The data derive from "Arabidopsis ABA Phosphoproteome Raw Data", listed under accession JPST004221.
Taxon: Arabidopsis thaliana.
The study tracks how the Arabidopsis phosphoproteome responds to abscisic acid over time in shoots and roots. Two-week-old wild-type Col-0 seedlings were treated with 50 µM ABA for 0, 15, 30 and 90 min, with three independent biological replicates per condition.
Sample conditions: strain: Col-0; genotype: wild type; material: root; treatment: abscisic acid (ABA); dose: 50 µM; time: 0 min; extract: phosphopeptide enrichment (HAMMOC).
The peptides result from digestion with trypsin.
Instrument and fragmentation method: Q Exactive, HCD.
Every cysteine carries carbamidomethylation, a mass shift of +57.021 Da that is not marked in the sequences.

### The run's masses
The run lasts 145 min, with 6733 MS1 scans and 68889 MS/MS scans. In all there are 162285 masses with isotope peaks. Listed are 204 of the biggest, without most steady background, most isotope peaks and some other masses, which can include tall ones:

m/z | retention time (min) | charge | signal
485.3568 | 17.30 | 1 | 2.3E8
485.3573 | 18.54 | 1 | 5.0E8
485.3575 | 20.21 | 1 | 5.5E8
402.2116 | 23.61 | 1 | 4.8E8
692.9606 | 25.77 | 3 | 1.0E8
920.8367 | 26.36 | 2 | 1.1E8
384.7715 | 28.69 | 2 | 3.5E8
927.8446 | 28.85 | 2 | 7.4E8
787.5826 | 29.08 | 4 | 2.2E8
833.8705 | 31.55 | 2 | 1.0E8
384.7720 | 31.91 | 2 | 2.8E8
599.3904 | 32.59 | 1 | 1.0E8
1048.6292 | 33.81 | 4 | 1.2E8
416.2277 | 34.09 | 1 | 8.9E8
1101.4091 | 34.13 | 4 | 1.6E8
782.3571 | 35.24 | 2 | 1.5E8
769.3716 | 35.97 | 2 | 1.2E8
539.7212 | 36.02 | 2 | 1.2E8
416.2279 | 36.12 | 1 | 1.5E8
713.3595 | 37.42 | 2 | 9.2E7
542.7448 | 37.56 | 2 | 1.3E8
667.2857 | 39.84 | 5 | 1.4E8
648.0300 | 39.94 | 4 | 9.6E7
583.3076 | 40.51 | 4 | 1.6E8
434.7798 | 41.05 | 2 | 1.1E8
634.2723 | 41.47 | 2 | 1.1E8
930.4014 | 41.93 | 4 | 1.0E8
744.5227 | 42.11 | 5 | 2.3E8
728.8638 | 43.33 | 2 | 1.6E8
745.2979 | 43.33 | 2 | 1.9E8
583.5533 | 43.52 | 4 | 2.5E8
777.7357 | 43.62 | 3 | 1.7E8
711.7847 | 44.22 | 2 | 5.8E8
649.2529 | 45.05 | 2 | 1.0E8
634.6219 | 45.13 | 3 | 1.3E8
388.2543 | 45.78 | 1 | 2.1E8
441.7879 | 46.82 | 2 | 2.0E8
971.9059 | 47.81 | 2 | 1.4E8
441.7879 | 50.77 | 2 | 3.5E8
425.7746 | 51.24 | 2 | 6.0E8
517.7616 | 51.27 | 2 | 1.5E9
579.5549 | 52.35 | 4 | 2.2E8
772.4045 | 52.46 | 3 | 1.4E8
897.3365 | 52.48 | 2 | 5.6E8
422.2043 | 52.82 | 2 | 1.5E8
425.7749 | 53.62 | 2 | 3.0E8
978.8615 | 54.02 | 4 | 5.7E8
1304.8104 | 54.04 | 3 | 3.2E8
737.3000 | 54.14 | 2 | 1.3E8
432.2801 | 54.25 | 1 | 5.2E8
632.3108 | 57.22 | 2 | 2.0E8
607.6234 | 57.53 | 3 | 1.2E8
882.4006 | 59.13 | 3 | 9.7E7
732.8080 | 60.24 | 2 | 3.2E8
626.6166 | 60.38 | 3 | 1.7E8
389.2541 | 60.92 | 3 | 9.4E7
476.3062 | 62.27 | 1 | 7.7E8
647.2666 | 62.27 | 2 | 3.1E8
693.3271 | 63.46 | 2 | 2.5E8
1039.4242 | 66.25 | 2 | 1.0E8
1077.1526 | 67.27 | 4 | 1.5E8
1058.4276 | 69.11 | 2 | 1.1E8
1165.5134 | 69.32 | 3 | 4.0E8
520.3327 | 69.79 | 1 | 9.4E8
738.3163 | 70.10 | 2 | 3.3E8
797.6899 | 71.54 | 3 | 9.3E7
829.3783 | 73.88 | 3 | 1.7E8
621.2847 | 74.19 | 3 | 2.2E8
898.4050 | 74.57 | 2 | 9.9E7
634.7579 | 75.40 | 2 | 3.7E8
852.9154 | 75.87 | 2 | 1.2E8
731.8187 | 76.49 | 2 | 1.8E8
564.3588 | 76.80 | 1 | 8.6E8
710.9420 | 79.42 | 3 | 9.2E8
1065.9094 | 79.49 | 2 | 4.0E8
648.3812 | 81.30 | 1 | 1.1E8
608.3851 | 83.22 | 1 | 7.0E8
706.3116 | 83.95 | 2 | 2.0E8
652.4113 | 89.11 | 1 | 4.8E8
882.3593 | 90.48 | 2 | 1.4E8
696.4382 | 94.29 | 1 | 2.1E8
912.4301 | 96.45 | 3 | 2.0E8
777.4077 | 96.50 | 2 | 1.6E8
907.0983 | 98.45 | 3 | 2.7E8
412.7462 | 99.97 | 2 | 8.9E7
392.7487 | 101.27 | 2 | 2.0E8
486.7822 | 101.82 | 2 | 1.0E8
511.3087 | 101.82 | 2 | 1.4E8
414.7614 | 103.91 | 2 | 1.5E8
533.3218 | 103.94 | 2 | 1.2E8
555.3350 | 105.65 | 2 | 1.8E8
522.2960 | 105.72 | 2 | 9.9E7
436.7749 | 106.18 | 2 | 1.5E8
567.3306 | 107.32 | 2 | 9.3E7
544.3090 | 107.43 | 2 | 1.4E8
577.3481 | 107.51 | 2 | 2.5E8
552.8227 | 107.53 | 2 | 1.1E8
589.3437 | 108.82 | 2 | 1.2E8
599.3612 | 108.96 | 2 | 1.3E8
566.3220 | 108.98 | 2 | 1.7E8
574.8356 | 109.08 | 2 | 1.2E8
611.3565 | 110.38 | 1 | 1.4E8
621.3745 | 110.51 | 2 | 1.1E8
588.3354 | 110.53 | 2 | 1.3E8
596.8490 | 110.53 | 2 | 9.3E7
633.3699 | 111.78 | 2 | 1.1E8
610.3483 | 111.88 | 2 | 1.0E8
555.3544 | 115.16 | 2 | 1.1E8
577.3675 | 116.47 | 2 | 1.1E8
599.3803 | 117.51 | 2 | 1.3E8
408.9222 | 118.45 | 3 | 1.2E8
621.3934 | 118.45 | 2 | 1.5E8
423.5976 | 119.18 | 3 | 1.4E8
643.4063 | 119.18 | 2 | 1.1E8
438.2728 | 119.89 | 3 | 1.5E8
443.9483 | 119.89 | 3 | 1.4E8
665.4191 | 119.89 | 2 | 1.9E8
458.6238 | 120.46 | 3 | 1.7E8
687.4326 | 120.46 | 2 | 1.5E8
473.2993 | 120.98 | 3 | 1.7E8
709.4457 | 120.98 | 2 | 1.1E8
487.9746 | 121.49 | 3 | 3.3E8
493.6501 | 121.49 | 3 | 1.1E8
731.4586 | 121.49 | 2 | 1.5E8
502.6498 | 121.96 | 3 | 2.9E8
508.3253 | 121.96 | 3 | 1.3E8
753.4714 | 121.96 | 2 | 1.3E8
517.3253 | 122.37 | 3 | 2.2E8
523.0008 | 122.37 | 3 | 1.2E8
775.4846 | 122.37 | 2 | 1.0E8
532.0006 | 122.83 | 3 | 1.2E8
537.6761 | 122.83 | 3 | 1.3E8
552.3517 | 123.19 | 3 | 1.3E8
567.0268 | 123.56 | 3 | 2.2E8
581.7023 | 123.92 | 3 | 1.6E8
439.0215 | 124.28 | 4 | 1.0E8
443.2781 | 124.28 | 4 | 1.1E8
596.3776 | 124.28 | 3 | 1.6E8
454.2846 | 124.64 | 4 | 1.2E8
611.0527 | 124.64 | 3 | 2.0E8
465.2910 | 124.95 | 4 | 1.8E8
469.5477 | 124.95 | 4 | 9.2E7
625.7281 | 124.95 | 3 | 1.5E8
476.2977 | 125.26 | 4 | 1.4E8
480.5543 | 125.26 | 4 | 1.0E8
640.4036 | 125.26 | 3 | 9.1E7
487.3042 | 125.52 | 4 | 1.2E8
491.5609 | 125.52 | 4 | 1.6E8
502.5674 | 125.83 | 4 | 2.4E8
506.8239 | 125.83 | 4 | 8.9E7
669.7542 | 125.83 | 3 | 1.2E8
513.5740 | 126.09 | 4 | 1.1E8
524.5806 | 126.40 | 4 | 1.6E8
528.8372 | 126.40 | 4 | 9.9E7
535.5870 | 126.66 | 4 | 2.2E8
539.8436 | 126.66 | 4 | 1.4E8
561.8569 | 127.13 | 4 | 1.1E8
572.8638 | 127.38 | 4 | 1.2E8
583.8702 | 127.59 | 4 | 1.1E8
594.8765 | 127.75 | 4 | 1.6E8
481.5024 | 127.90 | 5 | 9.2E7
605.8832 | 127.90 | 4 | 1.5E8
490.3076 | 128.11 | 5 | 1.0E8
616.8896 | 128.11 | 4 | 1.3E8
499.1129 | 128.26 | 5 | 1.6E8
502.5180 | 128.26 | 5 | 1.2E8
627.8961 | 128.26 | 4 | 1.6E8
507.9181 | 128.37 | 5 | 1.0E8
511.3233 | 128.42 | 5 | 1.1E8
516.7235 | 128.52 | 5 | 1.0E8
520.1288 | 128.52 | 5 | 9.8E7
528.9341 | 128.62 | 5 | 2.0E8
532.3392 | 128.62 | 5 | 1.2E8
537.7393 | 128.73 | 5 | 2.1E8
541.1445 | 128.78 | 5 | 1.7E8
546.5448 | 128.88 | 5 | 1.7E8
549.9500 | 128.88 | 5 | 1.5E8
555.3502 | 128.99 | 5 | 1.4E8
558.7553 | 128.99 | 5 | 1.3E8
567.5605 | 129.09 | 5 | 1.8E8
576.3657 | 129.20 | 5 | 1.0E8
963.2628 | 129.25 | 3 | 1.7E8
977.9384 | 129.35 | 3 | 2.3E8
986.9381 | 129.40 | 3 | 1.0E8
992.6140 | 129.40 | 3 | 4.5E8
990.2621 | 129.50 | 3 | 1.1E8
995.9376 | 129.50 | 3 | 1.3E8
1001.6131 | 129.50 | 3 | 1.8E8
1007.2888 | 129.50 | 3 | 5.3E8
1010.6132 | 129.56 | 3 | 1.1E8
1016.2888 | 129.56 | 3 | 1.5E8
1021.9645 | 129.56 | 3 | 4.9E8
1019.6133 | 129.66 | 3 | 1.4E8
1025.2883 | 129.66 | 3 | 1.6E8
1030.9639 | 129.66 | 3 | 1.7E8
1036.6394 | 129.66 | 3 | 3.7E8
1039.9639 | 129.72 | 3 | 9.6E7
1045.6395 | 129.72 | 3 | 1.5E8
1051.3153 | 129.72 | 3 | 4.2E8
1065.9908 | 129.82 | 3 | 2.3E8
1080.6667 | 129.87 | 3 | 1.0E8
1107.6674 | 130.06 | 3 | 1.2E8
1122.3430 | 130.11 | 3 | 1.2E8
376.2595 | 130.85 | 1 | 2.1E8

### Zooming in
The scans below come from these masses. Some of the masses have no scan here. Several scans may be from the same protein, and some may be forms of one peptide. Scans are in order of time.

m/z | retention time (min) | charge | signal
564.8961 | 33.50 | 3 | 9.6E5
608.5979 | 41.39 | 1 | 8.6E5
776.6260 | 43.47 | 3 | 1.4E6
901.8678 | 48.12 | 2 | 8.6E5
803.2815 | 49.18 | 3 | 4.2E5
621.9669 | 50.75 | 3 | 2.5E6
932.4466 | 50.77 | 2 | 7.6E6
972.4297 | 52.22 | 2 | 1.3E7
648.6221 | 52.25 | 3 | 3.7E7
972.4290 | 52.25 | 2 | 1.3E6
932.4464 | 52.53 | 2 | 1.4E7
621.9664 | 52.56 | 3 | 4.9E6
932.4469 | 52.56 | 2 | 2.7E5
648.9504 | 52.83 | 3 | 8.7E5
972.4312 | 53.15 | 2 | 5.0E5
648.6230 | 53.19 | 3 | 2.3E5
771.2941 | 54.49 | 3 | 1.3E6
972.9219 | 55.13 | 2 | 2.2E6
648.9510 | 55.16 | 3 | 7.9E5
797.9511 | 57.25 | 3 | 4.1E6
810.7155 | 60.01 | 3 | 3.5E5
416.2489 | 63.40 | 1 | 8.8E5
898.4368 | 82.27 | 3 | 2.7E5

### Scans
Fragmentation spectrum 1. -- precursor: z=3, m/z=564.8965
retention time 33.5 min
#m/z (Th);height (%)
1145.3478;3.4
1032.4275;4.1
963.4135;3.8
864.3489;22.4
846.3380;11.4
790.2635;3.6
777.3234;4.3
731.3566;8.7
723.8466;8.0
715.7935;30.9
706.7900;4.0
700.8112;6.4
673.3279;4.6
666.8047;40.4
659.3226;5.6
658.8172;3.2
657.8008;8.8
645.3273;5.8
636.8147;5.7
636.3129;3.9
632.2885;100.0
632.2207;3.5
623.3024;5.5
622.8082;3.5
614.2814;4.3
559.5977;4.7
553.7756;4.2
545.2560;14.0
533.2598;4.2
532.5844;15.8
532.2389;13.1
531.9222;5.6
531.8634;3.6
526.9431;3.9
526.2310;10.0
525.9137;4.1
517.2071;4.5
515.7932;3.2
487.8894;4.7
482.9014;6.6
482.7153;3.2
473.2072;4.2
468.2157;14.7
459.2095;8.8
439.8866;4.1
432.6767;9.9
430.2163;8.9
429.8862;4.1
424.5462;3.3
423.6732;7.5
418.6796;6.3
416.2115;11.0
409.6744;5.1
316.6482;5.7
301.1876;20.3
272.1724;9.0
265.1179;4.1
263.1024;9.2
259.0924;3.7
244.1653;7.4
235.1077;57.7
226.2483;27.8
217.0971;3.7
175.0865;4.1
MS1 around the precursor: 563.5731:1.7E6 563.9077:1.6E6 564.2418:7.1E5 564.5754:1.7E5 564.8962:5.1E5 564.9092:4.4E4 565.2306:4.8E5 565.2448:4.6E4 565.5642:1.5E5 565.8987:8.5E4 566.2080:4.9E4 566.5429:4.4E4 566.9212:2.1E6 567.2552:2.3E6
Ion assignments: 235.1077 a2, 244.1653 y2, 263.1024 b2, 301.1876 y3, 316.6482 y6^2+, 416.2115 y4, 432.6767 b8-H3PO4^2+, 532.2389 p-H3PO4^3+, 545.2560 y5, 614.2814 y6-H2O, 632.2885 y6, 666.8047 y13-H3PO4^2+, 706.7900 y13-H2O^2+, 715.7935 y13^2+, 731.3566 y7, 777.3234 b7-H3PO4, 864.3489 b8-H3PO4, 963.4135 b9-H3PO4
Rank 1: DFSRSDS[+79.9663]SVSEDGPK [toss-up, 50%] or DFSRS[+79.9663]DSSVSEDGPK [long shot, 30%] or DFSRSDSS[+79.9663]VSEDGPK [long shot, 10%] or DFS[+79.9663]RSDSSVSEDGPK [long shot, 10%]
Too few site-determining ions to place the modification firmly.
Protein: hypothetical protein (AT9943_LOCUS17952, A0A7G2F9H7)

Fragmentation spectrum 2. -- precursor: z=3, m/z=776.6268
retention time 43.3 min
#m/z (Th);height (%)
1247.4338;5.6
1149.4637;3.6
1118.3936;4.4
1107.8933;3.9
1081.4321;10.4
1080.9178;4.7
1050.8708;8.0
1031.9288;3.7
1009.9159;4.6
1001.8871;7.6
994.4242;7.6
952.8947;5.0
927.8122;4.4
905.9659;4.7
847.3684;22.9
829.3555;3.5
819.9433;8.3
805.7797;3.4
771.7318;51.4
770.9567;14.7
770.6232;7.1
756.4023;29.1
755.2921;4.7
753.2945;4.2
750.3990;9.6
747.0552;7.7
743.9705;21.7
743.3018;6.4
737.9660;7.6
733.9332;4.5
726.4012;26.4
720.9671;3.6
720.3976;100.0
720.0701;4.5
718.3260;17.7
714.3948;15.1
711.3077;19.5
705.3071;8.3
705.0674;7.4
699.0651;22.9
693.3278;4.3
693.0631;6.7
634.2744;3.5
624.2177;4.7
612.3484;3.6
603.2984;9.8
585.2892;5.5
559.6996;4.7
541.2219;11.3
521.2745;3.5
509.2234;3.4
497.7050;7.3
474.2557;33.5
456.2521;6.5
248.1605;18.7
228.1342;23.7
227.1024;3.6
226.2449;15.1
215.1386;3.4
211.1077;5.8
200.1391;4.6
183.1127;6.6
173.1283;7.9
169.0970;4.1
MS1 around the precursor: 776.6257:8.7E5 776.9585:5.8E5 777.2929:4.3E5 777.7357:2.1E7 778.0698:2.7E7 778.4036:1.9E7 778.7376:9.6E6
Ion assignments: 200.1391 a2, 211.1077 b2-NH3, 228.1342 b2, 248.1605 y2, 474.2557 y4, 497.7050 y8^2+, 509.2234 y9-CH4SO^2+, 541.2219 y9^2+, 559.6996 b9^2+, 585.2892 y5-H2O, 603.2984 y5, 612.3484 b5, 624.2177 b10^2+, 718.3260 y6, 743.9705 p-H3PO4^3+, 755.2921 p-CH4SO^3+, 770.6232 p-H2O^3+, 770.9567 p-NH3^3+, 805.7797 b13^2+, 829.3555 y7-H2O, 847.3684 y7, 927.8122 b15^2+, 1001.8871 y17-H3PO4^2+, 1050.8708 y17^2+, 1081.4321 y9, 1107.8933 y18^2+, 1118.3936 b9, 1149.4637 b10-H3PO4, 1247.4338 b10
Rank 1: LNLDRS[+79.9663]S[+79.9663]GDESM[+15.9949]EDEPETK [near certain, 99%]
Protein: hypothetical protein (AT9943_LOCUS17952, A0A7G2F9H7)

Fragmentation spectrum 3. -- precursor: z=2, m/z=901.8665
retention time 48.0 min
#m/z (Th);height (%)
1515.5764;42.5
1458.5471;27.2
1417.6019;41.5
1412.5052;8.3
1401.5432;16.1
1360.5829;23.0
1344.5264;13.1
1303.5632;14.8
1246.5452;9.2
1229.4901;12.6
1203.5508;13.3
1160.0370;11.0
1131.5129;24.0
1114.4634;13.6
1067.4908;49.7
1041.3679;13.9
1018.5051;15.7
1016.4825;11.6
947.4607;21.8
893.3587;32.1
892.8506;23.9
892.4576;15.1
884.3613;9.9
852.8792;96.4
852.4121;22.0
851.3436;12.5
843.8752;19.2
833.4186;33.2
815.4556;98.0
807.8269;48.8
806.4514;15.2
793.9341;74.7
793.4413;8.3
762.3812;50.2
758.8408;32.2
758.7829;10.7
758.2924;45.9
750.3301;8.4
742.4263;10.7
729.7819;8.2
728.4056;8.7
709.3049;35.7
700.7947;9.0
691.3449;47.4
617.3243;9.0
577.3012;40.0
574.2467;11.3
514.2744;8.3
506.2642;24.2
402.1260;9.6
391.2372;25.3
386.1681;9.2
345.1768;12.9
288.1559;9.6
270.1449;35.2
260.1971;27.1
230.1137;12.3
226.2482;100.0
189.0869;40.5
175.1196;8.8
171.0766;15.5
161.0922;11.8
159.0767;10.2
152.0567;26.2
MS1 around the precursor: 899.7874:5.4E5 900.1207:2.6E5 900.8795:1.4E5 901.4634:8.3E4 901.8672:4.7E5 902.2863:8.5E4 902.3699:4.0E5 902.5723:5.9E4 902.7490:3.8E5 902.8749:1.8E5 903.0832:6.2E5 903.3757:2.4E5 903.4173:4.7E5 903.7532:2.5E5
Ion assignments: 161.0922 a2, 171.0766 b2-H2O, 189.0869 b2, 260.1971 y2, 270.1449 b3-H2O, 288.1559 b3, 345.1768 b4, 391.2372 y3, 506.2642 y4, 574.2467 b7, 577.3012 y5, 691.3449 y6, 709.3049 y15-H3PO4^2+, 729.7819 y14^2+, 758.2924 y15^2+, 758.8408 y16-H3PO4^2+, 762.3812 y7, 807.8269 y16^2+, 833.4186 y8, 851.3436 y17^2+, 852.8792 p-H3PO4^2+, 893.3587 p-NH3^2+, 947.4607 y9, 1016.4825 y10-H3PO4, 1114.4634 y10, 1131.5129 y11-H3PO4, 1229.4901 y11, 1246.5452 y12-H3PO4, 1303.5632 y13-H3PO4, 1360.5829 y14-H3PO4, 1401.5432 y13, 1412.5052 b15, 1417.6019 y15-H3PO4, 1458.5471 y14, 1515.5764 y15
Rank 1: TSVGGGDDS[+79.9663]NAANADMIK [near certain, 99%]
Protein: hypothetical protein (AT9943_LOCUS17952, A0A7G2F9H7)

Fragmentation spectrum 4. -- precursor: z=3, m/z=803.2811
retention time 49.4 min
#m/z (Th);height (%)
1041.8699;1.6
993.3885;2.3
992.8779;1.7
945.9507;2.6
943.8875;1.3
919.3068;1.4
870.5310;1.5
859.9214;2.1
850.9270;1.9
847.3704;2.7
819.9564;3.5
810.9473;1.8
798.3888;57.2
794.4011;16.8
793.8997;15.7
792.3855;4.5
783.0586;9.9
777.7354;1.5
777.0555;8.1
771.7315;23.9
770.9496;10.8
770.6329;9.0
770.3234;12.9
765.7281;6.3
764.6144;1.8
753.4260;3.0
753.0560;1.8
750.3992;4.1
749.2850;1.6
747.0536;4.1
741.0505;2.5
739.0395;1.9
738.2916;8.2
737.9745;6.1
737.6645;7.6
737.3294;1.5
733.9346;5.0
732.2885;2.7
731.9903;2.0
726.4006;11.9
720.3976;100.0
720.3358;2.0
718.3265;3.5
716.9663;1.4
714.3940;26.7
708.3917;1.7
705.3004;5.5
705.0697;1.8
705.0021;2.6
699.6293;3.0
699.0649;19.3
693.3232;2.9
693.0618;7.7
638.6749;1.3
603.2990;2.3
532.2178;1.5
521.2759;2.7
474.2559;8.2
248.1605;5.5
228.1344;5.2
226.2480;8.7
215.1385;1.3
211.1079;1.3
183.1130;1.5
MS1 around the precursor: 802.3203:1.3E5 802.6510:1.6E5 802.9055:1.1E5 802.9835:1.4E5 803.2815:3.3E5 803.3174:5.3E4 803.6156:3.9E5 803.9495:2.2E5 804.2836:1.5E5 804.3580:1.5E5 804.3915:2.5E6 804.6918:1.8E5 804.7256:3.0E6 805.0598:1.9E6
Against scan 2, this peptide measures about 79.96 Da heavier. Recurring here: scan 2's b2, y2, y4, y5, y6 and y7.
Ion assignments: 211.1079 b2-NH3, 228.1344 b2, 248.1605 y2, 474.2559 y4, 532.2178 y9-H3PO4^2+, 603.2990 y5, 718.3265 y6, 847.3704 y7, 1041.8699 y17-H3PO4^2+
Rank 1: LNLDRS[+79.9663]S[+79.9663]GDES[+79.9663]M[+15.9949]EDEPETK [likely, 75%]
Protein: hypothetical protein (AT9943_LOCUS17952, A0A7G2F9H7), if the peptide is right

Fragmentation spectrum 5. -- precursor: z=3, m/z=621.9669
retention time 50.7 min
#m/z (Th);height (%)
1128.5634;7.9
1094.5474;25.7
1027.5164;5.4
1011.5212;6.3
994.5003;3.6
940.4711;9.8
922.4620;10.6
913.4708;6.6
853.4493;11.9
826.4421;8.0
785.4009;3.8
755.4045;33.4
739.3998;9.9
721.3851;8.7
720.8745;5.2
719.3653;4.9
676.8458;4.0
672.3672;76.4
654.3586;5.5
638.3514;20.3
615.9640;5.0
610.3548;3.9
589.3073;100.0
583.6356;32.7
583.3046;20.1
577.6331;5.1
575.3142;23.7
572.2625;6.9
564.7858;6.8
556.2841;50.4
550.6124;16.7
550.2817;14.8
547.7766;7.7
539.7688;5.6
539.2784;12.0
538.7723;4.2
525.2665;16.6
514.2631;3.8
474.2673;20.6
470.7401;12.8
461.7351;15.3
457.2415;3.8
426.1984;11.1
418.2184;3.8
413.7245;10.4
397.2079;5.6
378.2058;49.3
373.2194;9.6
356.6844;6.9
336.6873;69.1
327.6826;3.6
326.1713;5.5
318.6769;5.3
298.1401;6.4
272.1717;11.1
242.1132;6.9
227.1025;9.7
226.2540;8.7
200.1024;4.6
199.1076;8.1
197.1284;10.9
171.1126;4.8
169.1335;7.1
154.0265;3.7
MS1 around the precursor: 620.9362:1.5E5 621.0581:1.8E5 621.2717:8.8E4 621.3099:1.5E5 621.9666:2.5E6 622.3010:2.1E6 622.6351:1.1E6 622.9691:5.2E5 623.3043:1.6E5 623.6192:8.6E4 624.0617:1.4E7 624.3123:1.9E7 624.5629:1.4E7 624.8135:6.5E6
Ion assignments: 169.1335 a2, 171.1126 internal PT-CO, 197.1284 b2, 199.1076 internal PT, 200.1024 internal AQ, 227.1025 internal PE, 272.1717 y2, 298.1401 internal PEA, 326.1713 b3, 327.6826 y6-H2O^2+, 336.6873 y6^2+, 373.2194 y3, 378.2058 y7-H3PO4^2+, 397.2079 b4, 413.7245 y8-H3PO4^2+, 426.1984 internal PEAQ, 457.2415 y4-NH3, 474.2673 y4, 514.2631 y10-H3PO4^2+, 525.2665 b5, 539.2784 internal PEAQI, 564.7858 y11-H3PO4^2+, 575.3142 y5, 589.3073 p-H3PO4^3+, 610.3548 a6, 615.9640 p-H2O^3+, 638.3514 b6, 654.3586 y6-H2O, 672.3672 y6, 720.8745 y14-H3PO4^2+, 721.3851 b7-H2O, 739.3998 b7, 755.4045 y7-H3PO4, 785.4009 y15-H3PO4^2+, 826.4421 y8-H3PO4, 853.4493 b8, 913.4708 y9-H3PO4, 922.4620 b9-H2O, 940.4711 b9, 1027.5164 y10-H3PO4, 1094.5474 b11-H3PO4, 1128.5634 y11-H3PO4
Rank 1: VPEAQITNSAT[+79.9663]PTTTPR [near certain, 99%]
Protein: hypothetical protein (AT9943_LOCUS17952, A0A7G2F9H7)

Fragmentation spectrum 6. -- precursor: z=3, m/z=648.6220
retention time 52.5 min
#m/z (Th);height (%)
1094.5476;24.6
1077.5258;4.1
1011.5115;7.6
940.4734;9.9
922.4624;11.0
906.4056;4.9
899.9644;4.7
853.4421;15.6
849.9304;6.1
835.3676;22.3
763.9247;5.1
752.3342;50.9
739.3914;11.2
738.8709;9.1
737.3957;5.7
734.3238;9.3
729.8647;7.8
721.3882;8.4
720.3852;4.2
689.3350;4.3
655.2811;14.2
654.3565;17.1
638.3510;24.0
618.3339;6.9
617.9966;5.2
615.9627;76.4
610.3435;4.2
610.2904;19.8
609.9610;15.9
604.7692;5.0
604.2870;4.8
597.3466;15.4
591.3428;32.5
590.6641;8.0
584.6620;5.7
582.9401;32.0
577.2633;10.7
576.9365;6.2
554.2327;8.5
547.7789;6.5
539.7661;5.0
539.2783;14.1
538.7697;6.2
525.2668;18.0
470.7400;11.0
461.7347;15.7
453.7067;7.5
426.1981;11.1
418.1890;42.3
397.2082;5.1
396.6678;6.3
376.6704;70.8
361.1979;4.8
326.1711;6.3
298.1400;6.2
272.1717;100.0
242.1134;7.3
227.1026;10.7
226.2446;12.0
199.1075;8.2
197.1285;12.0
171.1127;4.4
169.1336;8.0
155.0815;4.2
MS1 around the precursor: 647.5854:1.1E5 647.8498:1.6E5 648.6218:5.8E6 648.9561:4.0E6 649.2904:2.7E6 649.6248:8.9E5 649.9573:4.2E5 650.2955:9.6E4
Against scan 5, this peptide measures about 79.97 Da heavier. Recurring here: scan 5's b3, b4, b5, b6, b7, b8, b9 and y2. Moved by the same mass, divided by the ion's charge: scan 5's y4 to 554.2327, y5 to 655.2811, y6 to 752.3342, y6^2+ to 376.6704.
Ion assignments: 169.1336 a2, 171.1127 internal PT-CO, 197.1285 b2, 199.1075 internal PT, 227.1026 internal PE, 272.1717 y2, 298.1400 internal PEA, 326.1711 b3, 376.6704 y6^2+, 397.2082 b4, 418.1890 y7-H3PO4^2+, 426.1981 internal PEAQ, 453.7067 y8-H3PO4^2+, 525.2668 b5, 539.2783 internal PEAQI, 554.2327 y4, 604.7692 y11-H3PO4^2+, 615.9627 p-H3PO4^3+, 638.3510 b6, 654.3565 y6-H3PO4, 655.2811 y5, 721.3882 b7-H2O, 734.3238 y6-H2O, 739.3914 b7, 752.3342 y6, 835.3676 y7-H3PO4, 853.4421 b8, 906.4056 y8-H3PO4, 922.4624 b9-H2O, 940.4734 b9, 1011.5115 b10, 1094.5476 b11-H3PO4
Rank 1: VPEAQITNSAT[+79.9663]PTTT[+79.9663]PR [very likely, 85%] or VPEAQITNSAT[+79.9663]PTT[+79.9663]TPR [long shot, 10%]
Too few site-determining ions to place the modification firmly.
Protein: hypothetical protein (AT9943_LOCUS17952, A0A7G2F9H7)

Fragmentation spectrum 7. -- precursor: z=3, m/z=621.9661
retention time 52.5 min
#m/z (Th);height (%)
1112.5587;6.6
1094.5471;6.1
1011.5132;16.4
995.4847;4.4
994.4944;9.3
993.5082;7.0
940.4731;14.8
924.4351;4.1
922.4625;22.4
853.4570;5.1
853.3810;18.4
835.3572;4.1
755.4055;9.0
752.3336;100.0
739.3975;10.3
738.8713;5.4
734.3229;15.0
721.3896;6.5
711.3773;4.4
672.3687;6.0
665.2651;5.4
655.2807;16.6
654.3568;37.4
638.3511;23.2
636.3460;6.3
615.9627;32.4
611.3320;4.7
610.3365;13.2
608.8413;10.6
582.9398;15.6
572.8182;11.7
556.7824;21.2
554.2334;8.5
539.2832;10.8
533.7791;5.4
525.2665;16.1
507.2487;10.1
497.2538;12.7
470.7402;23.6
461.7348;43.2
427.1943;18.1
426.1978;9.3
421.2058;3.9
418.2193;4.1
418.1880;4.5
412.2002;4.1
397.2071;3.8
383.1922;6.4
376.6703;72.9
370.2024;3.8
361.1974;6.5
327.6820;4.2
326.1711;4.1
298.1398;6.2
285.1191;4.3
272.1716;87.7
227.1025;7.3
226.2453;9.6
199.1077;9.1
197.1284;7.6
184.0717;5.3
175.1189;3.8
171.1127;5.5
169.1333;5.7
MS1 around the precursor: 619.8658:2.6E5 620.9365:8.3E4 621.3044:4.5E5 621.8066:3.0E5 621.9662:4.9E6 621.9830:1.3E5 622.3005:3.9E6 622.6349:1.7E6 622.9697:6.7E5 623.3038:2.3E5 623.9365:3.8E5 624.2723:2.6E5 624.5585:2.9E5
Same precursor as scan 5, but 2 min later. A modification may sit on another residue here, which would move the fragments between the two sites. The peaks in common include that scan's b2, b3, b4, b5, b6, b7, b9 and y2.
Ion assignments: 169.1333 a2, 171.1127 internal TP-CO, 175.1189 y1, 197.1284 b2, 199.1077 internal TP, 227.1025 internal PE, 272.1716 y2, 298.1398 internal PEA, 326.1711 b3, 327.6820 y6-H3PO4^2+, 376.6703 y6^2+, 397.2071 b4, 418.1880 y7-H2O^2+, 426.1978 internal PEAQ, 427.1943 y7^2+, 525.2665 b5, 539.2832 internal PEAQI, 554.2334 y4, 615.9627 p-H2O^3+, 638.3511 b6, 654.3568 y6-H3PO4, 655.2807 y5, 721.3896 b7-H2O, 734.3229 y6-H2O, 739.3975 b7, 752.3336 y6, 755.4055 y7-H3PO4, 853.3810 y7, 922.4625 b9-H2O, 940.4731 b9, 993.5082 b10-H2O, 1011.5132 b10, 1094.5471 b11-H2O, 1112.5587 b11
Rank 1: VPEAQITNSATPTTT[+79.9663]PR [very likely, 90%] or VPEAQITNSATPTT[+79.9663]TPR [long shot, 10%]
Too few site-determining ions to place the modification firmly.
Protein: hypothetical protein (AT9943_LOCUS17952, A0A7G2F9H7)

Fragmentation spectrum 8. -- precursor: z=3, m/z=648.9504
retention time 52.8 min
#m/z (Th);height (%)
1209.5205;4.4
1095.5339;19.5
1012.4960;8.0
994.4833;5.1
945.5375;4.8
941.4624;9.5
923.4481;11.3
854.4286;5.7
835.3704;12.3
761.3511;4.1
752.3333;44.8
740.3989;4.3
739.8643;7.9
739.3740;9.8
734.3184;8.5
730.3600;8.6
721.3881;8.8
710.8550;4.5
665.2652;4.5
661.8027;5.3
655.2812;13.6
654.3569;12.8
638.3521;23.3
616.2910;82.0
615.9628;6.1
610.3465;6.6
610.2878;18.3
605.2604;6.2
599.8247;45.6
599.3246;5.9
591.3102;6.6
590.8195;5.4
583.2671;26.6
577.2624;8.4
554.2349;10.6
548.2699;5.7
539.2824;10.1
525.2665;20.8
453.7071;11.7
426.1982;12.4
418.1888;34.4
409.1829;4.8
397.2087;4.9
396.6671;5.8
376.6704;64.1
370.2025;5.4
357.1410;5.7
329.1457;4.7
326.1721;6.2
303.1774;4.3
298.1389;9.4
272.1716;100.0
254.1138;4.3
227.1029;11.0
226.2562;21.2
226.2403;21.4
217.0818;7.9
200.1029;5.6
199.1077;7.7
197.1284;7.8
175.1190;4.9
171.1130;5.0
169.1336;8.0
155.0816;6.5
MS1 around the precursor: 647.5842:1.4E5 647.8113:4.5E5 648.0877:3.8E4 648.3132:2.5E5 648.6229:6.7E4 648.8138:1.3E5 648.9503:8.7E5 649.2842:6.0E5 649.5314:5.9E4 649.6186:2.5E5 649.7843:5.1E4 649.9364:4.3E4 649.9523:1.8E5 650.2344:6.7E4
Against scan 6, this peptide measures about 0.99 Da heavier. The peaks in common include scan 6's b4, b5, b6, y2, y4, y5, y6 and y6^2+. Shifted by that mass: that scan's b8 to 854.4286.
Ion assignments: 169.1336 a2, 171.1130 internal TP-CO, 175.1190 y1, 197.1284 b2, 199.1077 internal TP, 200.1029 internal AQ, 217.0818 internal TN[+0.9840], 227.1029 internal PE, 272.1716 y2, 298.1389 internal PEA, 326.1721 b3, 329.1457 internal EAQ, 376.6704 y6^2+, 397.2087 b4, 418.1888 y7-H2O^2+, 426.1982 internal PEAQ, 453.7071 y8-H2O^2+, 525.2665 b5, 539.2824 internal PEAQI, 554.2349 y4, 605.2604 y11-H3PO4^2+, 616.2910 p-H3PO4^3+, 638.3521 b6, 654.3569 y6-H3PO4, 655.2812 y5, 661.8027 y12-H3PO4^2+, 721.3881 b7-H2O, 734.3184 y6-H2O, 752.3333 y6, 761.3511 y14-H3PO4^2+, 835.3704 y7-H2O, 854.4286 b8, 923.4481 b9-H3PO4, 994.4833 b10-H3PO4, 1095.5339 b11-H3PO4, 1209.5205 y11-H3PO4
Rank 1: VPEAQITN[+0.9840]S[+79.9663]ATPTTT[+79.9663]PR [very likely, 90%]
Protein: hypothetical protein (AT9943_LOCUS17952, A0A7G2F9H7)

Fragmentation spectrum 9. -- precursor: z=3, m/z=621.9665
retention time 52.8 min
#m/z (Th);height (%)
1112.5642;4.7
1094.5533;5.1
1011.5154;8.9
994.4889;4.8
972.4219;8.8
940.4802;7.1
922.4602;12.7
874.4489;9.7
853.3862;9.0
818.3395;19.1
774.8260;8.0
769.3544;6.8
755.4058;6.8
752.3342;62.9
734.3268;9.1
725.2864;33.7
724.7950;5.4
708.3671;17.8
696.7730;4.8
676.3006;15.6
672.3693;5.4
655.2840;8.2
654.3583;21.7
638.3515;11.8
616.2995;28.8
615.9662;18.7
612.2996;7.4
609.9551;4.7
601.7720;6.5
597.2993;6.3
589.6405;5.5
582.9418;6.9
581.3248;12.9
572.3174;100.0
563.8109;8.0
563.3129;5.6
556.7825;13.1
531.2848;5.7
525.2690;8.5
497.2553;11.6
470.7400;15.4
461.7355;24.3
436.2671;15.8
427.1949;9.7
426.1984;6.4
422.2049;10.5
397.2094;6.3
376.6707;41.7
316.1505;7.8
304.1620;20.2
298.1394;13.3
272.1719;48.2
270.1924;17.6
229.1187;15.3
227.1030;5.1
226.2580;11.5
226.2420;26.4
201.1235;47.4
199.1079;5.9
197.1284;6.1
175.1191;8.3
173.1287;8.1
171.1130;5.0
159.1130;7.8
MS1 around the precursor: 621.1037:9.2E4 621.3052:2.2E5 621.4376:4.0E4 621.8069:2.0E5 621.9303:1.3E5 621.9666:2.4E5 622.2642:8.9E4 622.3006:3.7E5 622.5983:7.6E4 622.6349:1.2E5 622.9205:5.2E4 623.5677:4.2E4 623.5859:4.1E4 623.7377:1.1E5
Same precursor as scan 7 and at about the same time. Recurring here: that scan's b11, y1, y2, y5, y6, y6^2+, y7 and y7^2+.
Ion assignments: 175.1191 y1, 197.1284 b2, 272.1719 y2, 298.1394 internal PEA, 376.6707 y6^2+, 397.2094 b4, 426.1984 internal PEAQ, 427.1949 y7^2+, 525.2690 b5, 615.9662 p-H2O^3+, 616.2995 p-NH3^3+, 638.3515 b6, 654.3583 y6-H3PO4, 655.2840 y5, 734.3268 y6-H2O, 752.3342 y6, 755.4058 y7-H3PO4, 853.3862 y7, 922.4602 b9-H2O, 940.4802 b9, 994.4889 b10-NH3, 1011.5154 b10, 1094.5533 b11-H2O, 1112.5642 b11
Rank 1: VPEAQITNSATPTTT[+79.9663]PR [very likely, 85%] or VPEAQITNSATPTT[+79.9663]TPR [long shot, 10%]
Too few site-determining ions to place the modification firmly.
Protein: hypothetical protein (AT9943_LOCUS17952, A0A7G2F9H7)

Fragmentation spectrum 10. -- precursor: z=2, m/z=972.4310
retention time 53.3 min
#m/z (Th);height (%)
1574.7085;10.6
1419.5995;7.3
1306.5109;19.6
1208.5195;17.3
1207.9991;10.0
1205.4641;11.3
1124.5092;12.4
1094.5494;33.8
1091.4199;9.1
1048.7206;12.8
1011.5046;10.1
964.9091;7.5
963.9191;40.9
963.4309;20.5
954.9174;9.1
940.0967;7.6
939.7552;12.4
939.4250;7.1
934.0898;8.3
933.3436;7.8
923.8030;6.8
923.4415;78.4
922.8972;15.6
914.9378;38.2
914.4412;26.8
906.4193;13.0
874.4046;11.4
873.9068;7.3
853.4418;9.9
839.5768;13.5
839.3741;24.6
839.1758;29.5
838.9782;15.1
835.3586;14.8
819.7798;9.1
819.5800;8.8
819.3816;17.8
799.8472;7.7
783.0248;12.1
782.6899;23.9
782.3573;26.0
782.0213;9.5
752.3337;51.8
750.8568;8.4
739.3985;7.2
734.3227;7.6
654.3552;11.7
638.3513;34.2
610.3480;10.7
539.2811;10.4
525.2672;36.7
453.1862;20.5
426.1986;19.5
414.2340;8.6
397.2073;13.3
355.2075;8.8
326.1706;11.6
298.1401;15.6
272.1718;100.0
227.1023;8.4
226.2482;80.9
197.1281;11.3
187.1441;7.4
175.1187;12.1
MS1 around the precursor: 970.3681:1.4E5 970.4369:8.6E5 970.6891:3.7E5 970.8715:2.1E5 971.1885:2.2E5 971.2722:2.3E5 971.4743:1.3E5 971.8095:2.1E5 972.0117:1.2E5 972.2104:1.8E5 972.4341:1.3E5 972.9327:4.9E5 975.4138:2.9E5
The same neutral mass as scan 6, at another charge. Recurring here: scan 6's b4, b5, b6, b7, b8, b10, y2 and y6.
Ion assignments: 175.1187 y1, 197.1281 b2, 227.1023 internal PE, 272.1718 y2, 298.1401 internal PEA, 326.1706 b3, 355.2075 y3-H3PO4, 397.2073 b4, 414.2340 internal AQIT, 426.1986 internal PEAQ, 453.1862 y3, 525.2672 b5, 539.2811 internal PEAQI, 638.3513 b6, 654.3552 y6-H3PO4, 734.3227 y6-H2O, 739.3985 b7, 752.3337 y6, 853.4418 b8, 873.9068 y16-H3PO4^2+, 874.4046 y16-H3PO4^2+ M+1, 906.4193 y8-H3PO4, 922.8972 y16^2+, 923.4415 p-H3PO4^2+, 933.3436 y7, 963.4309 p-H2O^2+, 963.9191 p-NH3^2+, 1011.5046 b10, 1091.4199 y9, 1094.5494 b11-H3PO4, 1205.4641 y10, 1208.5195 y11-H3PO4, 1306.5109 y11, 1419.5995 y12, 1574.7085 b15-H3PO4
Rank 1: VPEAQITNSAT[+79.9663]PTTT[+79.9663]PR [near certain, 98%]
Protein: hypothetical protein (AT9943_LOCUS17952, A0A7G2F9H7)

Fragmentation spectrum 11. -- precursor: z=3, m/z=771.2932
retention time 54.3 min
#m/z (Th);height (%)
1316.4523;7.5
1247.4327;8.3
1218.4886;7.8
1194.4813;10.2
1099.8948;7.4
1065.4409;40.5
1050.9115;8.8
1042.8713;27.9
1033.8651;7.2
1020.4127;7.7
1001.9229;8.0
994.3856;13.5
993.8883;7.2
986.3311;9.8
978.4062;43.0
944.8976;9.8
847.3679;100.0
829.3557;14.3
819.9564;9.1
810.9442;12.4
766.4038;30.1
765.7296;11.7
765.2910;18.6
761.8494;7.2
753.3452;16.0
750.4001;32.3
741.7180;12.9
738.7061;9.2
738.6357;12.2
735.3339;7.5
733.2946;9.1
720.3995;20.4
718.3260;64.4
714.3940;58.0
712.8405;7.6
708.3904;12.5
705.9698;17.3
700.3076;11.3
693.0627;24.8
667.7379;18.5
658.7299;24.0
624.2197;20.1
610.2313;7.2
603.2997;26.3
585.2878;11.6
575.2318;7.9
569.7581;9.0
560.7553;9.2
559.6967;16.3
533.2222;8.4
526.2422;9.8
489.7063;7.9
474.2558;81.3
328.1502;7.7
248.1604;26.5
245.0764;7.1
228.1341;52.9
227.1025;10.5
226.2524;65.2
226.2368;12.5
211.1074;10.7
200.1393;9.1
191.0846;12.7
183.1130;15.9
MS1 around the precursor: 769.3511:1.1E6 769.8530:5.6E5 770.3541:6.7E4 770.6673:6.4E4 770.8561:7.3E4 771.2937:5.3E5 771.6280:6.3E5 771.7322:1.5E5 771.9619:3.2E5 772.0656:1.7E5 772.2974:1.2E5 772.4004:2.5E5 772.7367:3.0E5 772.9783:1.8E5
Compared with scan 2, the neutral mass is about 16.00 Da lighter. Shared peaks include that scan's b9^2+, b10, b10^2+, y2, y4, y5, y6 and y7. Shifted by that mass, divided by the ion's charge: that scan's y8^2+ to 489.7063, y9 to 1065.4409, y9^2+ to 533.2222, y17^2+ to 1042.8713, y18^2+ to 1099.8948.
Ion assignments: 200.1393 a2, 211.1074 b2-NH3, 227.1025 internal EP, 228.1341 b2, 245.0764 internal DE, 248.1604 y2, 328.1502 internal PET, 474.2558 y4, 489.7063 y8^2+, 533.2222 y9^2+, 559.6967 b9^2+, 575.2318 b10-H3PO4^2+, 585.2878 y5-H2O, 603.2997 y5, 624.2197 b10^2+, 658.7299 b11-H2O^2+, 667.7379 b11^2+, 700.3076 y6-H2O, 718.3260 y6, 738.6357 p-H3PO4^3+, 765.2910 p-H2O^3+, 829.3557 y7-H2O, 847.3679 y7, 978.4062 y8, 986.3311 y16^2+, 993.8883 y17-H3PO4^2+, 994.3856 y17-H3PO4^2+ M+1, 1020.4127 b9-H3PO4, 1033.8651 y17-H2O^2+, 1042.8713 y17^2+, 1050.9115 y18-H3PO4^2+, 1065.4409 y9, 1099.8948 y18^2+, 1194.4813 y10, 1247.4327 b10, 1316.4523 b11-H2O
Rank 1: LNLDRS[+79.9663]S[+79.9663]GDESMEDEPETK [near certain, 99%]
Protein: hypothetical protein (AT9943_LOCUS17952, A0A7G2F9H7)

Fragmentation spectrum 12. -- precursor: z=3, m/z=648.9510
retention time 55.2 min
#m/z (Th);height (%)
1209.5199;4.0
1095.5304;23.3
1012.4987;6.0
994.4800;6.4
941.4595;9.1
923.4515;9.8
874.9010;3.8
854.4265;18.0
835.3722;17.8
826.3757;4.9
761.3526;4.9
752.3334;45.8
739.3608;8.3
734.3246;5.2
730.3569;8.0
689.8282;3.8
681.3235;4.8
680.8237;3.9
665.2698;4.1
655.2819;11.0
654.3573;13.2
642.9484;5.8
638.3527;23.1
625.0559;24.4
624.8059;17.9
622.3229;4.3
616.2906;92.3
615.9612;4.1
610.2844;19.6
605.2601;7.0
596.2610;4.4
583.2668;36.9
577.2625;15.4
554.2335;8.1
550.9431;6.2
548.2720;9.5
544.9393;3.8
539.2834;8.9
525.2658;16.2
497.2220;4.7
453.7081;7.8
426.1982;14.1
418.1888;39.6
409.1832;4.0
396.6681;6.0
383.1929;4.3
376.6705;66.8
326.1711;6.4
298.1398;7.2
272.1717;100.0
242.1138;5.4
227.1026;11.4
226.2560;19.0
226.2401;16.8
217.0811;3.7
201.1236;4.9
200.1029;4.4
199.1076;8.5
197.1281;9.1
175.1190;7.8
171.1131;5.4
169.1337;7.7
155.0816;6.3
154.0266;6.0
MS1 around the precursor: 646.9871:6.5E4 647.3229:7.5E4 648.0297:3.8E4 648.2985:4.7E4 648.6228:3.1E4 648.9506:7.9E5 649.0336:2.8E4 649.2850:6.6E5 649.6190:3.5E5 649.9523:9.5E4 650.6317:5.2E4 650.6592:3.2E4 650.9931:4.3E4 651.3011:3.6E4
Same precursor as scan 8, but 2 min later. Recurring here: that scan's b6, b8, y1, y2, y4, y5, y6 and y6^2+.
Ion assignments: 169.1337 a2, 171.1131 internal TP-CO, 175.1190 y1, 197.1281 b2, 199.1076 internal TP, 200.1029 internal AQ, 217.0811 internal TN[+0.9840], 227.1026 internal PE, 272.1717 y2, 298.1398 internal PEA, 326.1711 b3, 376.6705 y6^2+, 418.1888 y7-H2O^2+, 426.1982 internal PEAQ, 453.7081 y8-H2O^2+, 497.2220 y9-H3PO4^2+, 525.2658 b5, 539.2834 internal PEAQI, 554.2335 y4, 605.2601 y11-H3PO4^2+, 616.2906 p-H3PO4^3+, 638.3527 b6, 642.9484 p-H2O^3+, 654.3573 y6-H3PO4, 655.2819 y5, 734.3246 y6-H2O, 752.3334 y6, 761.3526 y14-H3PO4^2+, 835.3722 y7-H2O, 854.4265 b8, 923.4515 b9-H3PO4, 994.4800 b10-H3PO4, 1095.5304 b11-H3PO4, 1209.5199 y11-H3PO4
Rank 1: VPEAQITN[+0.9840]S[+79.9663]ATPTTT[+79.9663]PR [very likely, 90%]
Protein: hypothetical protein (AT9943_LOCUS17952, A0A7G2F9H7)

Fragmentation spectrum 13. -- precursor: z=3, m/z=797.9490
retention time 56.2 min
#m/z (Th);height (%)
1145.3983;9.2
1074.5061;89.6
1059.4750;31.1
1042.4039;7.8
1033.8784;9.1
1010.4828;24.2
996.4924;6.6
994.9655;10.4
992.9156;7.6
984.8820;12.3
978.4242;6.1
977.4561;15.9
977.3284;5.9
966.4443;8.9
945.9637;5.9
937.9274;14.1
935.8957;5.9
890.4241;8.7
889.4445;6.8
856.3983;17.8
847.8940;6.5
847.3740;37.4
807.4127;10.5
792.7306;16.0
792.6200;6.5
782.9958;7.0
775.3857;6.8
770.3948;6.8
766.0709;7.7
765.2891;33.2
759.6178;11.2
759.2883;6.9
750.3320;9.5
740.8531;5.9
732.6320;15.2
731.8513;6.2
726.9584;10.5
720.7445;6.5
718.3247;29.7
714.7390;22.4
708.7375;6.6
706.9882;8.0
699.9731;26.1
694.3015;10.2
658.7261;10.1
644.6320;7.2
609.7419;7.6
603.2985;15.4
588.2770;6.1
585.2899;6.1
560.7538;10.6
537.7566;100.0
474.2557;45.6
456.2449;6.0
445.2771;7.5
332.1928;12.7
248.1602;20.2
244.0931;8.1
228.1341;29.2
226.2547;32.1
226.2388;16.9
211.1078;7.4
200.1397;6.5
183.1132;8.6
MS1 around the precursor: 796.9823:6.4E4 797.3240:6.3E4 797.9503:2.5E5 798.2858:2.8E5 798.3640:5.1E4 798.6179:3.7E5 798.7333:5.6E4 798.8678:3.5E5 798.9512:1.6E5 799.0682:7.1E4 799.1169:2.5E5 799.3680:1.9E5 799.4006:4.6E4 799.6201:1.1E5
Against scan 11, the neutral mass is about 79.97 Da heavier. The peaks in common include scan 11's b2, y2, y4, y5, y6 and y7. Shifted by that mass: that scan's y9 to 1145.3983.
Ion assignments: 200.1397 a2, 211.1078 b2-NH3, 228.1341 b2, 248.1602 y2, 456.2449 b4, 474.2557 y4, 585.2899 y5-H2O, 603.2985 y5, 658.7261 b11-H3PO4^2+, 718.3247 y6, 765.2891 p-H3PO4^3+, 847.3740 y7, 977.3284 y16-H3PO4^2+, 1145.3983 y9
Rank 1: LNLDRS[+79.9663]S[+79.9663]GDES[+79.9663]MEDEPETK [likely, 80%]
Protein: hypothetical protein (AT9943_LOCUS17952, A0A7G2F9H7), if the peptide is right

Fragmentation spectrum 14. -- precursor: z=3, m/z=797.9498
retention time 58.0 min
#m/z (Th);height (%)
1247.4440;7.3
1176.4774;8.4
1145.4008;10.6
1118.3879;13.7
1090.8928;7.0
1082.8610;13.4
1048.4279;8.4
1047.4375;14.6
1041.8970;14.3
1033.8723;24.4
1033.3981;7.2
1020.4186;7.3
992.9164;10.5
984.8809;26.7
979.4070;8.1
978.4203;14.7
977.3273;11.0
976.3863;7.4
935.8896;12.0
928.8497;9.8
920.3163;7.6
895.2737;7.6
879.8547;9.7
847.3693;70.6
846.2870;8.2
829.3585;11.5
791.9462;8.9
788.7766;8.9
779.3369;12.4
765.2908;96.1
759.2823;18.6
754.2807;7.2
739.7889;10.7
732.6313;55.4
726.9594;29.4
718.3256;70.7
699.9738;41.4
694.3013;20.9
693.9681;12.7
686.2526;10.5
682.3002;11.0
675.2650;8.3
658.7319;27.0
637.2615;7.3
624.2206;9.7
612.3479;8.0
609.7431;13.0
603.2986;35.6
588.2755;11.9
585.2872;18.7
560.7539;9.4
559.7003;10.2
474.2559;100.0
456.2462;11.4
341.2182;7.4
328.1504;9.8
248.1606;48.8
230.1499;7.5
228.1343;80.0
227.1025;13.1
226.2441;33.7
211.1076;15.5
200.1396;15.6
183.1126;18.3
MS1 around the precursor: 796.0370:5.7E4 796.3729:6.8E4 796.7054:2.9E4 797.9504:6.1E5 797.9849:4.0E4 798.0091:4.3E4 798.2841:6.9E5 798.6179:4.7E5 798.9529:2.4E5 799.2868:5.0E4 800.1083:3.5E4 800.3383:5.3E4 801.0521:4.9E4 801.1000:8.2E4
Compared with scan 11, this peptide measures about 79.97 Da heavier. Recurring here: that scan's b9^2+, b10, b10^2+, y2, y4, y5, y6 and y7. Shifted by that mass, divided by the ion's charge: that scan's y9 to 1145.4008, y17^2+ to 1082.8610.
Ion assignments: 200.1396 a2, 211.1076 b2-NH3, 227.1025 internal EP, 228.1343 b2, 230.1499 y2-H2O, 248.1606 y2, 328.1504 internal PET, 341.2182 b3, 456.2462 b4, 474.2559 y4, 559.7003 b9^2+, 585.2872 y5-H2O, 603.2986 y5, 612.3479 b5, 624.2206 b10^2+, 658.7319 b11-H3PO4^2+, 718.3256 y6, 765.2908 p-H3PO4^3+, 779.3369 b6, 788.7766 b13-H3PO4^2+, 791.9462 p-H2O^3+, 829.3585 y7-H2O, 846.2870 b14-H3PO4^2+, 847.3693 y7, 895.2737 b14^2+, 977.3273 y16-H3PO4^2+, 1020.4186 b9-H3PO4, 1033.8723 y17-H3PO4^2+, 1047.4375 y9-H3PO4, 1082.8610 y17^2+, 1090.8928 y18-H3PO4^2+, 1118.3879 b9, 1145.4008 y9, 1176.4774 y10-H3PO4, 1247.4440 b10
Rank 1: LNLDRS[+79.9663]S[+79.9663]GDES[+79.9663]MEDEPETK [near certain, 98%]
Protein: hypothetical protein (AT9943_LOCUS17952, A0A7G2F9H7)

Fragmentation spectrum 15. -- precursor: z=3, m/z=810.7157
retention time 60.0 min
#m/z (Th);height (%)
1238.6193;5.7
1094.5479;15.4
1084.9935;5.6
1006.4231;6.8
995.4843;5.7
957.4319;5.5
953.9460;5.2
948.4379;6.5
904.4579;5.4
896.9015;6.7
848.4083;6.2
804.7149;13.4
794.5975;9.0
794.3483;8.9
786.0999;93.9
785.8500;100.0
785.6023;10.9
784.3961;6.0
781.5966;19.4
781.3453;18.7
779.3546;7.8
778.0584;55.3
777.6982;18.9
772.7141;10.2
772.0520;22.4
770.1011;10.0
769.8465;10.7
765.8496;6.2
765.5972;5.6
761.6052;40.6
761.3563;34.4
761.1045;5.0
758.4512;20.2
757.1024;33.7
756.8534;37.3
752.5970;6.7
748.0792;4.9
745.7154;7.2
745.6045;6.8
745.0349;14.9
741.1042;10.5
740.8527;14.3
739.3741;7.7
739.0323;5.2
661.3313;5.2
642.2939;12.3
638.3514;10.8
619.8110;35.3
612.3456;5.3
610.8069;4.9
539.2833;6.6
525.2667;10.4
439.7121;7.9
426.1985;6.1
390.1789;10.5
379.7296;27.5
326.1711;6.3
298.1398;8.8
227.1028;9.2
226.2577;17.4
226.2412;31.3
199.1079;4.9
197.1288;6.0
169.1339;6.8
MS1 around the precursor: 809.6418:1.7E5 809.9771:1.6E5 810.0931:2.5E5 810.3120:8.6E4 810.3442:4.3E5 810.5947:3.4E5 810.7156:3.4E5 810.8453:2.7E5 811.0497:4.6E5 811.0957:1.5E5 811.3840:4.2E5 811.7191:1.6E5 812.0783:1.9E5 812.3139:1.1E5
Against scan 10, the neutral mass is about 486.28 Da heavier. Shared peaks include that scan's b2, b3, b5 and b6. Moved by the same mass: scan 10's y2 to 758.4512 (y7 here), y6 to 1238.6193 (y11 here).
Ion assignments: 169.1339 a2, 197.1288 b2, 298.1398 internal PEA, 326.1711 b3, 379.7296 y7^2+, 426.1985 internal PEAQ, 525.2667 b5, 539.2833 internal PEAQI, 610.8069 y11-H2O^2+, 612.3456 internal PRSTGL, 619.8110 y11^2+, 638.3514 b6, 661.3313 y12-H3PO4^2+, 758.4512 y7, 777.6982 y21^3+, 778.0584 p-H3PO4^3+, 804.7149 p-H2O^3+, 896.9015 y16^2+, 904.4579 y17-H3PO4^2+, 1094.5479 b11-H3PO4, 1238.6193 y11
Rank 1: VPEAQITNSAT[+79.9663]PTTT[+79.9663]PRSTGLK [toss-up, 50%] or VPEAQITNSAT[+79.9663]PT[+79.9663]TTPRSTGLK [long shot, 15%] or VPEAQITNSAT[+79.9663]PTT[+79.9663]TPRSTGLK [long shot, 15%]
Too few site-determining ions to place the modification firmly.
Protein: hypothetical protein (AT9943_LOCUS17952, A0A7G2F9H7), if the peptide is right

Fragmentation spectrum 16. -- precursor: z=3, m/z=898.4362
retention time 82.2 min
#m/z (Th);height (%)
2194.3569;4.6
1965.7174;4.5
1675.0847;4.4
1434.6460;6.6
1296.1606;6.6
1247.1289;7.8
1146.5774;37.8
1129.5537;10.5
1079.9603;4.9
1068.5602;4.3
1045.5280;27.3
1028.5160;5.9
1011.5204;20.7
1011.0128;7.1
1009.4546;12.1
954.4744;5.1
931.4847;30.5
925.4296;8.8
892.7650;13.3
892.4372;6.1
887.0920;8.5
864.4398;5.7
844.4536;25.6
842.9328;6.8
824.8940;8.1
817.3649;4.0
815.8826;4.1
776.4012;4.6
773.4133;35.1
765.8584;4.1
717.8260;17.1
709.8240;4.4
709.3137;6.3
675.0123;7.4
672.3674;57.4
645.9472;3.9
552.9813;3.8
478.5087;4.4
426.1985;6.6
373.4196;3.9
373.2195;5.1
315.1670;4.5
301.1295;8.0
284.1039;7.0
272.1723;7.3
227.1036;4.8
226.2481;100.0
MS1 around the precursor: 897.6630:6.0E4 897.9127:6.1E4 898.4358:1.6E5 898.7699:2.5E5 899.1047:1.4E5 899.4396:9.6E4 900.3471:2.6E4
Relative to scan 5, this peptide measures about 829.41 Da heavier. Shared peaks include that scan's y2, y3 and y6.
Ion assignments: 227.1036 internal PE, 272.1723 y2, 284.1039 b2-NH3, 301.1295 b2, 373.2195 y3, 426.1985 internal PEAQ, 672.3674 y6, 709.3137 b12-NH3^2+, 717.8260 b12^2+, 765.8584 b13-NH3^2+, 773.4133 y7, 815.8826 b14-H2O^2+, 824.8940 b14^2+, 842.9328 y16^2+, 844.4536 y8, 892.4372 p-H2O^3+, 892.7650 p-NH3^3+, 925.4296 b16^2+, 931.4847 y9, 1009.4546 b8, 1011.0128 b19-H3PO4^2+, 1045.5280 y10, 1129.5537 y11-NH3, 1146.5774 y11, 1434.6460 b12
Rank 1: WNSNS[+79.9663]IKVPEAQITNSATPTTTPR [toss-up, 50%] or WNS[+79.9663]NSIKVPEAQITNSATPTTTPR [toss-up, 45%]
Too few site-determining ions to place the modification firmly.
Protein: hypothetical protein (AT9943_LOCUS17952, A0A7G2F9H7)

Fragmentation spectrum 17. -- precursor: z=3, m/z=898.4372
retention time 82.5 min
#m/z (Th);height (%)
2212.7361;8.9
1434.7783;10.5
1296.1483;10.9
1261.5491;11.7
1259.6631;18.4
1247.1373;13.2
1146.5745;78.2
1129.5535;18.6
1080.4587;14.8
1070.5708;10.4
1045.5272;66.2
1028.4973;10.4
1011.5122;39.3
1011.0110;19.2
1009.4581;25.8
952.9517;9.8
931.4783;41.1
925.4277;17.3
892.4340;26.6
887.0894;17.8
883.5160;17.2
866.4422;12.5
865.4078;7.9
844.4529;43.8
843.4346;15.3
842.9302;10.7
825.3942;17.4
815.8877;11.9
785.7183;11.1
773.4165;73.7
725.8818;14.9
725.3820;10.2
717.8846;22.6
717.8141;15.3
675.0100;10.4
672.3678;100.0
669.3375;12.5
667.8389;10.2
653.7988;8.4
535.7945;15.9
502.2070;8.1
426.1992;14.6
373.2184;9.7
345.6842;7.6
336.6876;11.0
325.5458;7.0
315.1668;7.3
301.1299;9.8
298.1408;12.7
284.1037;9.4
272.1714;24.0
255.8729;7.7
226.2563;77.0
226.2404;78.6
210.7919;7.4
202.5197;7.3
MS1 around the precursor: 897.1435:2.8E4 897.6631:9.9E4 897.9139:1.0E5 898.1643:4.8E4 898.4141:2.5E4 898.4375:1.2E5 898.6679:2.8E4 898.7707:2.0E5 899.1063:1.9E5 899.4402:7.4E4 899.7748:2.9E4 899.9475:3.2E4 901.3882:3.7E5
Against scan 5, this peptide measures about 829.41 Da heavier. Shared peaks include scan 5's y2, y3, y6 and y6^2+.
Ion assignments: 272.1714 y2, 284.1037 b2-NH3, 298.1408 internal PEA, 301.1299 b2, 336.6876 y6^2+, 373.2184 y3, 426.1992 internal PEAQ, 502.2070 b4, 653.7988 b11^2+, 672.3678 y6, 725.3820 b13-H3PO4^2+, 725.8818 b13-H3PO4^2+ M+1, 773.4165 y7, 815.8877 b14-H2O^2+, 842.9302 y16^2+, 843.4346 y16^2+ M+1, 844.4529 y8, 892.4340 p-H2O^3+, 925.4277 b16^2+, 931.4783 y9, 1009.4581 b8, 1011.0110 b19-H3PO4^2+, 1011.5122 b19-H3PO4^2+ M+1, 1028.4973 y10-NH3, 1045.5272 y10, 1129.5535 y11-NH3, 1146.5745 y11, 1259.6631 y12
Rank 1: WNSNS[+79.9663]IKVPEAQITNSATPTTTPR [likely, 75%] or WNS[+79.9663]NSIKVPEAQITNSATPTTTPR [long shot, 25%]
Too few site-determining ions to place the modification firmly.
Protein: hypothetical protein (AT9943_LOCUS17952, A0A7G2F9H7)

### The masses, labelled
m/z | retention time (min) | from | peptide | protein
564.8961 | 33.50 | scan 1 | DFSRSDS[+79.9663]SVSEDGPK (site uncertain) | hypothetical protein (A0A7G2F9H7)
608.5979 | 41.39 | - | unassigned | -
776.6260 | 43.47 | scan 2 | LNLDRS[+79.9663]S[+79.9663]GDESM[+15.9949]EDEPETK | hypothetical protein (A0A7G2F9H7)
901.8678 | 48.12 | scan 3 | TSVGGGDDS[+79.9663]NAANADMIK | hypothetical protein (A0A7G2F9H7)
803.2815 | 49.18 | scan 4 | LNLDRS[+79.9663]S[+79.9663]GDES[+79.9663]M[+15.9949]EDEPETK (uncertain) | hypothetical protein (A0A7G2F9H7), if the peptide is right
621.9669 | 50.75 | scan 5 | VPEAQITNSAT[+79.9663]PTTTPR | hypothetical protein (A0A7G2F9H7)
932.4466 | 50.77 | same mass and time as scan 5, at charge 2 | VPEAQITNSAT[+79.9663]PTTTPR | hypothetical protein (A0A7G2F9H7)
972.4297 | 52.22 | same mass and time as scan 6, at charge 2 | VPEAQITNSAT[+79.9663]PTTT[+79.9663]PR (site uncertain) | hypothetical protein (A0A7G2F9H7)
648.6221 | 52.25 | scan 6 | VPEAQITNSAT[+79.9663]PTTT[+79.9663]PR (site uncertain) | hypothetical protein (A0A7G2F9H7)
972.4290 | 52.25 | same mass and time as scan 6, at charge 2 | VPEAQITNSAT[+79.9663]PTTT[+79.9663]PR (site uncertain) | hypothetical protein (A0A7G2F9H7)
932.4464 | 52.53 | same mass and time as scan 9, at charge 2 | VPEAQITNSATPTTT[+79.9663]PR (site uncertain) | hypothetical protein (A0A7G2F9H7)
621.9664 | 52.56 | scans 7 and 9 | VPEAQITNSATPTTT[+79.9663]PR (site uncertain) | hypothetical protein (A0A7G2F9H7)
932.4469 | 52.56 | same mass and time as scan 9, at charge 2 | VPEAQITNSATPTTT[+79.9663]PR (site uncertain) | hypothetical protein (A0A7G2F9H7)
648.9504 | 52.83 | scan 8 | VPEAQITN[+0.9840]S[+79.9663]ATPTTT[+79.9663]PR | hypothetical protein (A0A7G2F9H7)
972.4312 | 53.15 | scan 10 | VPEAQITNSAT[+79.9663]PTTT[+79.9663]PR | hypothetical protein (A0A7G2F9H7)
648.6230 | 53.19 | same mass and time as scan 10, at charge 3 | VPEAQITNSAT[+79.9663]PTTT[+79.9663]PR | hypothetical protein (A0A7G2F9H7)
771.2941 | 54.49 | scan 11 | LNLDRS[+79.9663]S[+79.9663]GDESMEDEPETK | hypothetical protein (A0A7G2F9H7)
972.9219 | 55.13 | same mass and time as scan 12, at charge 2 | VPEAQITN[+0.9840]S[+79.9663]ATPTTT[+79.9663]PR | hypothetical protein (A0A7G2F9H7)
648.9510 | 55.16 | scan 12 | VPEAQITN[+0.9840]S[+79.9663]ATPTTT[+79.9663]PR | hypothetical protein (A0A7G2F9H7)
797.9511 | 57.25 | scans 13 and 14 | LNLDRS[+79.9663]S[+79.9663]GDES[+79.9663]MEDEPETK | hypothetical protein (A0A7G2F9H7)
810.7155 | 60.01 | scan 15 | VPEAQITNSAT[+79.9663]PTTT[+79.9663]PRSTGLK (uncertain) | hypothetical protein (A0A7G2F9H7), if the peptide is right
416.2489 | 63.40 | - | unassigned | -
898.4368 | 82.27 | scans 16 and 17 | WNSNS[+79.9663]IKVPEAQITNSATPTTTPR (site uncertain) | hypothetical protein (A0A7G2F9H7)

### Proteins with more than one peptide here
- Scans 1, 2, 3, 5, 6, 7, 8, 9, 10, 11, 12, 14, 16 and 17: 5 peptides of hypothetical protein (AT9943_LOCUS17952, A0A7G2F9H7). These scans cover residues 284-301, 314-332, 400-423 and 430-444 of its 635 residues. Scans 4, 13 and 15 may belong here too.